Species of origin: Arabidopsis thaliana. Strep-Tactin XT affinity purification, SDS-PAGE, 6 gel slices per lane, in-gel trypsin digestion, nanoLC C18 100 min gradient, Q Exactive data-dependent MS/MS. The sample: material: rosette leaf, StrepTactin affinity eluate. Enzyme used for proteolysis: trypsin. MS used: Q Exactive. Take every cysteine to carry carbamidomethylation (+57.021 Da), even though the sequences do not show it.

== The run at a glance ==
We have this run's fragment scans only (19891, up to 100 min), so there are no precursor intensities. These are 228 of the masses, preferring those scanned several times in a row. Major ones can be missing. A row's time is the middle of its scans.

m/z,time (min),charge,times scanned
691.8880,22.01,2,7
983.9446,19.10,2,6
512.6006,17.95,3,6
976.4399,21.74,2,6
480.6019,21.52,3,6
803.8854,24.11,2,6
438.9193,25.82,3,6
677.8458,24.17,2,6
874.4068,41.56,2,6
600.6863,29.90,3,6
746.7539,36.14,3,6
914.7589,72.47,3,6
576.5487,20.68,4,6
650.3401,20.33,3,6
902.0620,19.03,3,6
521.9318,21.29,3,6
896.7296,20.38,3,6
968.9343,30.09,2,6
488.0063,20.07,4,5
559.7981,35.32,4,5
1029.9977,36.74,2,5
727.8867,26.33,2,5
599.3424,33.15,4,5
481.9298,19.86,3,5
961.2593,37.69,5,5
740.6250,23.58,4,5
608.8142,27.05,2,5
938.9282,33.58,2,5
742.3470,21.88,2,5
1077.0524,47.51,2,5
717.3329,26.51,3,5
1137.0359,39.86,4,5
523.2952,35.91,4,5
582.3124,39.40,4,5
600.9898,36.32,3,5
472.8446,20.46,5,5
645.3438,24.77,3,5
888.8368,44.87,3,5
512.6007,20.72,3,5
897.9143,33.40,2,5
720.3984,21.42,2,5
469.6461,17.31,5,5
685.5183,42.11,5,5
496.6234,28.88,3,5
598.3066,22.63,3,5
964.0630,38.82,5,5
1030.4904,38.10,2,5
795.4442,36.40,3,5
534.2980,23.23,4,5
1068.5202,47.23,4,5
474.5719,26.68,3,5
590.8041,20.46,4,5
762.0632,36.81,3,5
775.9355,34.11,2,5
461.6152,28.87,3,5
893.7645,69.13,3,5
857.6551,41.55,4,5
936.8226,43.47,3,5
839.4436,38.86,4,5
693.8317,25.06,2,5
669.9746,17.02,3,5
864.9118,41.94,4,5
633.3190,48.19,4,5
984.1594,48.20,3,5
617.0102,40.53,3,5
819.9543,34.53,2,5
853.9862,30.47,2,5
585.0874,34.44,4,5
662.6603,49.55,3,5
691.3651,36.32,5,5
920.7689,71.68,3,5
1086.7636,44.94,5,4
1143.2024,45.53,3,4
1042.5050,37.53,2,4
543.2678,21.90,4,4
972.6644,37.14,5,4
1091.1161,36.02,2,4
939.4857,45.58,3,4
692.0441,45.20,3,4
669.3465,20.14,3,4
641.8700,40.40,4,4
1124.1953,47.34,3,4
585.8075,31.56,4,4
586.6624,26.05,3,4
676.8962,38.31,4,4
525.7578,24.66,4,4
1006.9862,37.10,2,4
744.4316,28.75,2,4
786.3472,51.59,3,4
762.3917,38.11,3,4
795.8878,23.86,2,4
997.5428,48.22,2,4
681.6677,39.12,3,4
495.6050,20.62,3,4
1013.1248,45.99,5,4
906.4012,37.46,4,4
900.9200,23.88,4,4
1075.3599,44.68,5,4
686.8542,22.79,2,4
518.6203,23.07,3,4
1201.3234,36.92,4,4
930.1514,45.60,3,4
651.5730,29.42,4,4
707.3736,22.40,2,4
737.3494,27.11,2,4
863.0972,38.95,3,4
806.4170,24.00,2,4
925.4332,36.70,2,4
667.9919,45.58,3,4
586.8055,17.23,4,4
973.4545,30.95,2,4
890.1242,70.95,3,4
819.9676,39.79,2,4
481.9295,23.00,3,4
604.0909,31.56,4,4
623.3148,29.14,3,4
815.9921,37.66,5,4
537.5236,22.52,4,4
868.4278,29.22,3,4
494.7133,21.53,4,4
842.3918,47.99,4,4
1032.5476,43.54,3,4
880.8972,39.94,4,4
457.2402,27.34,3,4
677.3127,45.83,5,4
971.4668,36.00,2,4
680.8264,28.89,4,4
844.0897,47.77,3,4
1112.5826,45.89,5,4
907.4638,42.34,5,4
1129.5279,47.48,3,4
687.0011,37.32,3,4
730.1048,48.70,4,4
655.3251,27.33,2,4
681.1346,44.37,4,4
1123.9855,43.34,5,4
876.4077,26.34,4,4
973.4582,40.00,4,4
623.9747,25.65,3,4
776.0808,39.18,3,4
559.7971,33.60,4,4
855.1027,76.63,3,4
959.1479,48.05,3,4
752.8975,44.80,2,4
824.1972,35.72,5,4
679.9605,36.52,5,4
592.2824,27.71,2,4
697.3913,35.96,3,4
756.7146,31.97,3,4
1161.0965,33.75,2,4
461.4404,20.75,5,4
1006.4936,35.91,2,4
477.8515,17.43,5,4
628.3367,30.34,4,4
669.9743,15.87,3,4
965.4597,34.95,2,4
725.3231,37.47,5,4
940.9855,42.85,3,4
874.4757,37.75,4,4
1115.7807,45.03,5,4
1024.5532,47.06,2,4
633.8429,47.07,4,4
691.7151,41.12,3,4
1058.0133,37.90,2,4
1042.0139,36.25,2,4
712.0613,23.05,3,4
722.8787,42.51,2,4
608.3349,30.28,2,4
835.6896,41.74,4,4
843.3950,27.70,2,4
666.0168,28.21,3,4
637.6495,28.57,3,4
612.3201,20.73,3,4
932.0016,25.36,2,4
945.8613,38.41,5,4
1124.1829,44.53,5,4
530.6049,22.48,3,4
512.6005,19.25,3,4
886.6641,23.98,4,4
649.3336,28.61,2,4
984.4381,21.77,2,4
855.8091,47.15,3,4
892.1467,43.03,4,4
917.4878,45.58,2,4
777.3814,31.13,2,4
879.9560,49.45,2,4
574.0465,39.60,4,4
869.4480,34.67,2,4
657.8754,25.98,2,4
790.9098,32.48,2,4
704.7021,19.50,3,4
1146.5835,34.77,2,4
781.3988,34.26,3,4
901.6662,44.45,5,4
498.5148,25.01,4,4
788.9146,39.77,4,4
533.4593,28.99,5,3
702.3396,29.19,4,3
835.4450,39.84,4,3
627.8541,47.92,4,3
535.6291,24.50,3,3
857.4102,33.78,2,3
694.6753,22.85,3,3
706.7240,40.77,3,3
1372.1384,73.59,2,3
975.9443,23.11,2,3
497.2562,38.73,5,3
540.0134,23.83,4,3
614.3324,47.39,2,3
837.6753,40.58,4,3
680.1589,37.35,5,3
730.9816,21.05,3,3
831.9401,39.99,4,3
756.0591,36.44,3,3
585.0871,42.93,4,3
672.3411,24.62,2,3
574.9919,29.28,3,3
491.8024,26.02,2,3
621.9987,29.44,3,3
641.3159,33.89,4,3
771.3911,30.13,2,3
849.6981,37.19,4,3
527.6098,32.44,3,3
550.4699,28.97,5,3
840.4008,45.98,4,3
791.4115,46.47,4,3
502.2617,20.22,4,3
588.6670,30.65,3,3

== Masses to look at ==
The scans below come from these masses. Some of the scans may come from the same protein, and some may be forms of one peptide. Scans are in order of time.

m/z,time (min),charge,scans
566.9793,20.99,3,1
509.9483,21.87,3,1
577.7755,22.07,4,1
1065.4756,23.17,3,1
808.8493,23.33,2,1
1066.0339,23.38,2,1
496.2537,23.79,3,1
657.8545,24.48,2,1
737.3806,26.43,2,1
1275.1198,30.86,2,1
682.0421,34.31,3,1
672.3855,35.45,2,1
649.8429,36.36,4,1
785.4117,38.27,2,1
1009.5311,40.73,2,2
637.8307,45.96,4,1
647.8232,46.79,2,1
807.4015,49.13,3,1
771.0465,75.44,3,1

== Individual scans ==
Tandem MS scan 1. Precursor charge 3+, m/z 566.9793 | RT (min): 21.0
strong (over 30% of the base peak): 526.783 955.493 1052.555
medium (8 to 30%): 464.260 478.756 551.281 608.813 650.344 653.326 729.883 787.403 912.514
Match: KLIEYPPAHVSTSTR
Chance of being right: 90%
Next best: n/a
From: Multicopper oxidase LPR2 (LPR2, Q949X9)
Assignments:
y10++ 526.78
y5 551.28
y6 650.34
y7 787.40
b8 912.51
y9 955.49
y10 1052.56

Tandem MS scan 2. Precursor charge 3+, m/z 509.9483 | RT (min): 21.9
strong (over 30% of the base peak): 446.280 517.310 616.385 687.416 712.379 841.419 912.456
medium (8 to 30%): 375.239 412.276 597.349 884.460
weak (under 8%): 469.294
Match: GRVVGQDEAVAAISR
Chance of being right: 99%
Next best: n/a
From: Chaperone protein ClpD, chloroplastic (CLPD, P42762)
Assignments:
y3 375.24
b4 412.28
y4 446.28
b5 469.29
y5 517.31
b6 597.35
y6 616.39
y7 687.42
b7 712.38
b8 841.42
a9 884.46
b9 912.46

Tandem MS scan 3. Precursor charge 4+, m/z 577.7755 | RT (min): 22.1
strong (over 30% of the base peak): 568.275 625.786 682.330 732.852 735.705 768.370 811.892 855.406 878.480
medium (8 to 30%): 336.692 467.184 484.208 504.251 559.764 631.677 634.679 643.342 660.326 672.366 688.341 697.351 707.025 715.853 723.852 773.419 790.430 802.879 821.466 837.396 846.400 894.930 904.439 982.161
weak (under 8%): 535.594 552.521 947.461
Match: NQTASPSSATLDQYGDGHFRR
Chance of being right: 99%
Next best: n/a
From: Phragmoplastin DRP1E (DRP1E, Q9FNX5)
Assignments:
y5++ 336.69
b5-H2O 484.21
y8++ 504.25
y9-NH3++ 559.76
y9++ 568.28
y10++ 625.79
y5 672.37
y11++ 682.33
y12-H2O++ 723.85
y12++ 732.85
y13++ 768.37
y14-H2O++ 802.88
y14++ 811.89
y15-H2O++ 846.40
y15++ 855.41
y16-H2O++ 894.93
y17++ 947.46

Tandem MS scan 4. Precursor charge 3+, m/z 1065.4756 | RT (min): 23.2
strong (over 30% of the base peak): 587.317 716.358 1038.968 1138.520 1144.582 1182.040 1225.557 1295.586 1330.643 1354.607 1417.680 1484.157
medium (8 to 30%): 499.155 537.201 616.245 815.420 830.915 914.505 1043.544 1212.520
Match: VEEEEESSTVNEGDDKSGETEVVEPSEVR
Chance of being right: 99%
Next best: n/a
From: Heat shock protein 90-5, chloroplastic (HSP90-5, Q9SIF2)
Assignments:
y5 587.32
b5 616.25
y6 716.36
y7 815.42
y15++ 830.92
y8 914.51
y9 1043.54
y21++ 1138.52
y10 1144.58
y22++ 1182.04
y23++ 1225.56
y12 1330.64
y25++ 1354.61
y13 1417.68

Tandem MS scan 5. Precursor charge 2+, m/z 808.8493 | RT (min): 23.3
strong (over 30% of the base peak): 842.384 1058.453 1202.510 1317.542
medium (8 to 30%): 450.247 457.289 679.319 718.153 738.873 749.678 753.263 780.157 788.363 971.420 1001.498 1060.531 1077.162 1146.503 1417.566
Match: AEVDGSSEYNDFQR
Chance of being right: 99%
Next best: n/a
From: Probable inactive purple acid phosphatase 1 (PAP1, Q9LMX4)
Assignments:
y3 450.25
y5 679.32
y6 842.38
y7 971.42
y8 1058.45
y10 1202.51
y11 1317.54

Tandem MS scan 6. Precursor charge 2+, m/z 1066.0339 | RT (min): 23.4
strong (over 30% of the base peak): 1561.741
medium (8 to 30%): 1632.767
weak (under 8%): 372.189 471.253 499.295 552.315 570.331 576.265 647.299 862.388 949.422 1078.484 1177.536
Match: VVTQAAPSSIVESSQAEGGGEK
Chance of being right: 90%
Next best: n/a
From: Brefeldin A-inhibited guanine nucleotide-exchange protein 5 (BIG5, F4IXW2)
Assignments:
y4-H2O 372.19
b5 499.30
b6-H2O 552.32
b6 570.33
y6 576.27
y7 647.30
y9 862.39
y10 949.42
y11 1078.48
y12 1177.54
y16 1561.74
y17 1632.77

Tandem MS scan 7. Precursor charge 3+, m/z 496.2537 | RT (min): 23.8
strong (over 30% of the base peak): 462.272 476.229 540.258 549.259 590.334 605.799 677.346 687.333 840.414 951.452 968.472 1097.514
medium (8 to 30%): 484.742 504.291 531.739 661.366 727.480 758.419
Match: LYIEQYEKDASK
Chance of being right: 99%
Next best: n/a
From: phosphoglucomutase (alpha-D-glucose-1,6-bisphosphate-dependent) (AT9943_LOCUS2029, A0A7G2DSK9) (or a close relative)
Assignments:
y8-NH3++ 476.23
y8++ 484.74
y9-H2O++ 540.26
y9++ 549.26
y10++ 605.80
y6 677.35
y11++ 687.33
y7 840.41
y8-NH3 951.45
y8 968.47
y9 1097.51

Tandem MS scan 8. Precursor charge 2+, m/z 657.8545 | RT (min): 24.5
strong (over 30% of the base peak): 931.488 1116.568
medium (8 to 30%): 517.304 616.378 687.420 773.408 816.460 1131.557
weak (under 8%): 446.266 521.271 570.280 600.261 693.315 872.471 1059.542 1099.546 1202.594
Relative to scan 2, the neutral mass is about 213.13 Da lighter. Shared peaks include scan 2's y5, y6 and y7.
Match: VVGQDEAVAAISR
Chance of being right: 99%
Next best: n/a
From: Chaperone protein ClpD, chloroplastic (CLPD, P42762)
Assignments:
y4 446.27
y5 517.30
y10-H2O++ 521.27
y6 616.38
y7 687.42
y8 816.46
y9 931.49
y10 1059.54
y11-NH3 1099.55
y11 1116.57
Another precursor seems to contribute: IASGDVPETIEGK/2 at m/z 658.34, with y7 773.41, y8 872.47, y11 1131.56, y12 1202.59

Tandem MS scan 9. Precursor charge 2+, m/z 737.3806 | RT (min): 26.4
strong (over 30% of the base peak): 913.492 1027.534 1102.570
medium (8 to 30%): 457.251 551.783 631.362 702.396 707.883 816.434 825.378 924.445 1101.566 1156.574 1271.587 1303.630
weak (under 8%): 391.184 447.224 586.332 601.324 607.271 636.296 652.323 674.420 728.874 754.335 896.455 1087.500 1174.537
Match: VAFENPNAPVYPR
Chance of being right: 99%
Next best: n/a
From: Probable inactive purple acid phosphatase 1 (PAP1, Q9LMX4)
Assignments:
b4 447.22
y8++ 457.25
y5 631.36
y11++ 652.32
y6 702.40
parent-NH3++ 728.87
y7 816.43
b8-H2O 825.38
y8-NH3 896.46
y8 913.49
y9 1027.53
y10 1156.57
y11 1303.63
Another precursor seems to contribute: TTPSYVAFTDSER/2 at m/z 737.35, with y5 607.27, y6 754.34, y8 924.45, y9 1087.50, y10 1174.54, y11 1271.59

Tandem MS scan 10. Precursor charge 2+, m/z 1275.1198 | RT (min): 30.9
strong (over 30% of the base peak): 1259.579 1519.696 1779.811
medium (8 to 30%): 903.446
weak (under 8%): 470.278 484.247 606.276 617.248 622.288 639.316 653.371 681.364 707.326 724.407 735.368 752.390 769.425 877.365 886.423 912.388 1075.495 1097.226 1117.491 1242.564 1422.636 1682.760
Match: TAILANNAPYPYPSGDPVTEENSK as its M+1 isotope
Chance of being right: 90%
Next best: n/a
From: Multicopper oxidase LPR2 (LPR2, Q949X9)
Assignments:
y5 606.28
b7-NH3 681.36
y6 707.33
b8-NH3 752.39
b8 769.43
y8-NH3 886.42
y8 903.45
y10 1075.50
y12-NH3 1242.56
y12 1259.58
y13 1422.64
y14 1519.70
y15 1682.76
y16 1779.81

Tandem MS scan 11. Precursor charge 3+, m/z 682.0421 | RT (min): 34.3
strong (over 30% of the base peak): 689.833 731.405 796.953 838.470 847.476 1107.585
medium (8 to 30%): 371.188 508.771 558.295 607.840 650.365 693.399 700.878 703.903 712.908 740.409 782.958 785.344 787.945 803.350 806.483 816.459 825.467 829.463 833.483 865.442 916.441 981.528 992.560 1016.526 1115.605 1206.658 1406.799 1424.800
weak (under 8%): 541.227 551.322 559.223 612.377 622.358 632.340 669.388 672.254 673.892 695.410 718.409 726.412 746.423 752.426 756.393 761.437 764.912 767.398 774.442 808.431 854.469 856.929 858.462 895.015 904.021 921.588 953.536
Match: not identified

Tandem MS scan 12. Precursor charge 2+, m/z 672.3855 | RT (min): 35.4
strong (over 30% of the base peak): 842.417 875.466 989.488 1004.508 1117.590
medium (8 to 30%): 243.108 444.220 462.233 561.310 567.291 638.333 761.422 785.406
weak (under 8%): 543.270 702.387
Match: IIIENSLVEWK
Chance of being right: 99%
Next best: n/a
From: DNA-directed RNA polymerase subunit beta' (rpoC1, P56763)
Assignments:
y3 462.23
y4 561.31
y6 761.42
y7 875.47
y8 1004.51
y9 1117.59
Another precursor seems to contribute: GANLFGFAYGTAR/2 at m/z 672.84, with b3 243.11, y5 567.29, y6 638.33, y8 842.42, y9 989.49

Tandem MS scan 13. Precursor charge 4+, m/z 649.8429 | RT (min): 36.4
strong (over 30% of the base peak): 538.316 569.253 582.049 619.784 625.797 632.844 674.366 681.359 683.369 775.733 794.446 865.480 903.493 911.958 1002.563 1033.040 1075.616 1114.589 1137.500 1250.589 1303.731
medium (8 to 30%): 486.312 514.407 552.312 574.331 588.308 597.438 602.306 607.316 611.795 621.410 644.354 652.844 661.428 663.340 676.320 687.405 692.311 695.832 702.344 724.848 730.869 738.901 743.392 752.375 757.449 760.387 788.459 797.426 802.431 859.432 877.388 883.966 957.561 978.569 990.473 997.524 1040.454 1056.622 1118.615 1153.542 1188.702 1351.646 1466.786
Match: GITPYANLYHYDLPLALENKYK
Chance of being right: 99%
Next best: n/a
From: Beta-glucosidase 44 (BGLU44, Q9LV33)
Assignments:
y9++ 538.32
y4 552.31
y20++++ 607.32
y5-H2O 663.34
y5 681.36
b12-H2O++ 695.83
y18+++ 743.39
b13-H2O++ 752.38
y19+++ 775.73
y6 794.45
y13++ 802.43
y7 865.48
y14++ 883.97
y8 978.57
y16++ 997.52
y17++ 1033.04
y9 1075.62
y18++ 1114.59
y10 1188.70
y11 1303.73
y12 1466.79
Another precursor seems to contribute: IALVDTLASQIR/2 at m/z 650.39, with y5 574.33, y7 788.46, y8 903.49, y9 1002.56

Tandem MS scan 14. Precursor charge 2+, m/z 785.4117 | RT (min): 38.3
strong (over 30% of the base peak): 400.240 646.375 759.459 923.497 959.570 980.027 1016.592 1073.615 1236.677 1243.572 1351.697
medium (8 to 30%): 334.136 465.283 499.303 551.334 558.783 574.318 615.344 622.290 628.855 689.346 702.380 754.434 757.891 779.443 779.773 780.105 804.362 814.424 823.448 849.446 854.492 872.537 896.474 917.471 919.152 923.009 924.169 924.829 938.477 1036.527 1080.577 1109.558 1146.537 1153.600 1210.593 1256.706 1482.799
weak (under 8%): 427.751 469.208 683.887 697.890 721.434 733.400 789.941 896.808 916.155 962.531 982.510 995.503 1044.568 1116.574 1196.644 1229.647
Match: FADYGGSLLFVPAGR
Chance of being right: 99%
Next best: n/a
From: Polygalacturonase (At4g23500, A0A5S9XVT1)
Assignments:
b3 334.14
y5 499.30
y6 646.38
y7 759.46
y8 872.54
y9 959.57
y10 1016.59
y11 1073.62
y12 1236.68
y13 1351.70

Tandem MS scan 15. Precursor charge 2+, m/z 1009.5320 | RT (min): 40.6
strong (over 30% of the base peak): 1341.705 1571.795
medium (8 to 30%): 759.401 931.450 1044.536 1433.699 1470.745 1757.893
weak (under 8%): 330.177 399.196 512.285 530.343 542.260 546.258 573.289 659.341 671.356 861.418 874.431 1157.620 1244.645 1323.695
Match: FLSVTEPSLLGDGGDLEIR
Chance of being right: 99%
Next best: n/a
From: Heat shock protein 90-5, chloroplastic (HSP90-5, Q9SIF2)
Assignments:
b6-H2O 659.34
y13++ 671.36
y7 759.40
y8 874.43
y9 931.45
y10 1044.54
y11 1157.62
y12 1244.65
y13-H2O 1323.70
y13 1341.71
y14 1470.75
y15 1571.80
y17 1757.89

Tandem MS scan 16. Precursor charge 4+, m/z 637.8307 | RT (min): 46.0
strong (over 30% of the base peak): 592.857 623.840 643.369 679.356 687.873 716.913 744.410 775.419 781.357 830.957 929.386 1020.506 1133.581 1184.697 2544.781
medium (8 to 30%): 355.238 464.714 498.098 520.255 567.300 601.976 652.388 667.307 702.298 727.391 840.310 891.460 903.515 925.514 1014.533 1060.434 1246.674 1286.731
Match: SDELDAAWDLFTPALKELEEKK
Chance of being right: 90%
Next best: n/a
From: Glucose-6-phosphate 1-dehydrogenase 1, chloroplastic (G6PD1, Q43727)
Assignments:
y10++ 592.86
y11++ 643.37
b7 702.30
y12++ 716.91
y6 775.42
y14++ 830.96
y7 903.52
y10 1184.70
Another precursor seems to contribute: AHPDVFNM[+15.9949]MLQILEDGRLTDSK/4 at m/z 637.32, with b5 520.26, y8 891.46, y10 1133.58, y11 1246.67

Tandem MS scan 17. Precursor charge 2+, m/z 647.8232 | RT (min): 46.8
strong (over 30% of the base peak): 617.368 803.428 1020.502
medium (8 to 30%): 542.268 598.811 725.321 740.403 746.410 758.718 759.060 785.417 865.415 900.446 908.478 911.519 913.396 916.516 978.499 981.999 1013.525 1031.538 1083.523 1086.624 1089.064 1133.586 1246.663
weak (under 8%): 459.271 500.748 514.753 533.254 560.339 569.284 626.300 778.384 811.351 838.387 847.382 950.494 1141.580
Match: EM[+15.9949]TLGDALTQAK as its M+1 isotope
Chance of being right: 80%
Next best: anything else (20%)
From: Brefeldin A-inhibited guanine nucleotide-exchange protein 5 (BIG5, F4IXW2), if the peptide is right
Assignments:
y5 560.34
y7 746.41
y8-H2O 785.42
y8 803.43
b8 847.38
y9 916.52

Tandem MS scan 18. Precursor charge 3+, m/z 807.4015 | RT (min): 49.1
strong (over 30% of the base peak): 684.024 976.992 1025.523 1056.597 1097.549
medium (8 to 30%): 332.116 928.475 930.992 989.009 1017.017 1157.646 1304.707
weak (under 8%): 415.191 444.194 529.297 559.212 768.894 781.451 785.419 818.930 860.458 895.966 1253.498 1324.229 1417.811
Match: SDELDAAWDLFTPALKELEEK
Chance of being right: 90%
Next best: n/a
From: Glucose-6-phosphate 1-dehydrogenase 1, chloroplastic (G6PD1, Q43727)
Assignments:
y16++ 930.99
y9 1056.60
y10 1157.65
y11 1304.71
y12 1417.81

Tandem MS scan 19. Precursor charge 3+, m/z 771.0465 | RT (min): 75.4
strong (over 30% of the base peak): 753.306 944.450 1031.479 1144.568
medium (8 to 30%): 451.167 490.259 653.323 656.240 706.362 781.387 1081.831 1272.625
Match: FHNTGPSSIPGAIVM[+15.9949]SIEDGHK as its M+1 isotope
Chance of being right: 55%
Next best: anything else (45%)
From: Pullulanase 1, chloroplastic (AN1_LOCUS21242, A0A654FYB2), if the peptide is right
Assignments:
y9 1031.48
y10 1144.57
y12 1272.63

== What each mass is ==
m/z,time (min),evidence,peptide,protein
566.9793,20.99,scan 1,KLIEYPPAHVSTSTR,LPR2
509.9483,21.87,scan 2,GRVVGQDEAVAAISR,CLPD
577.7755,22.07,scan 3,NQTASPSSATLDQYGDGHFRR,DRP1E
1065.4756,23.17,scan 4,VEEEEESSTVNEGDDKSGETEVVEPSEVR,HSP90-5
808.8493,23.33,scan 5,AEVDGSSEYNDFQR,PAP1
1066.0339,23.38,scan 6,VVTQAAPSSIVESSQAEGGGEK,BIG5
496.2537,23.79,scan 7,LYIEQYEKDASK,"phosphoglucomutase (alpha-D-glucose-1,6-bisphosphate-dependent) (A0A7G2DSK9) (or a close relative)"
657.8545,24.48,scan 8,VVGQDEAVAAISR,CLPD
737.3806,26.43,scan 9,VAFENPNAPVYPR,PAP1
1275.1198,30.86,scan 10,TAILANNAPYPYPSGDPVTEENSK as its M+1 isotope,LPR2
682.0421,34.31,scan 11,unknown,-
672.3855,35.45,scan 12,IIIENSLVEWK,rpoC1
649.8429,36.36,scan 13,GITPYANLYHYDLPLALENKYK,BGLU44
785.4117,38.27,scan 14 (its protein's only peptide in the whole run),FADYGGSLLFVPAGR,Polygalacturonase (A0A5S9XVT1) (rests on one peptide)
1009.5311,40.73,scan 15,FLSVTEPSLLGDGGDLEIR,HSP90-5
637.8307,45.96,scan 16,SDELDAAWDLFTPALKELEEKK,G6PD1
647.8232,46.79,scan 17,EM[+15.9949]TLGDALTQAK as its M+1 isotope (uncertain),"BIG5, if the peptide is right"
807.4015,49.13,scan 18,SDELDAAWDLFTPALKELEEK,G6PD1
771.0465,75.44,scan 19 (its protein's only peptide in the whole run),FHNTGPSSIPGAIVM[+15.9949]SIEDGHK as its M+1 isotope (uncertain),"Pullulanase 1, chloroplastic (A0A654FYB2), if the peptide is right (rests on one peptide)"

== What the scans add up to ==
- Scans 1 and 10: 2 peptides of Multicopper oxidase LPR2 (LPR2, Q949X9). These scans cover residues 357-380 and 400-414 of its 581 residues.
- Scans 2 and 8: 2 peptides of Chaperone protein ClpD, chloroplastic (CLPD, P42762). These scans cover residues 627-641 of its 945 residues.
- Scans 4 and 15: 2 peptides of Heat shock protein 90-5, chloroplastic (HSP90-5, Q9SIF2). These scans cover residues 120-138 and 744-772 of its 780 residues.
- Scans 5 and 9: 2 peptides of Probable inactive purple acid phosphatase 1 (PAP1, Q9LMX4). These scans cover residues 162-174 and 299-312 of its 613 residues.
- Scans 16 and 18: 2 peptides of Glucose-6-phosphate 1-dehydrogenase 1, chloroplastic (G6PD1, Q43727). These scans cover residues 522-543 of its 576 residues.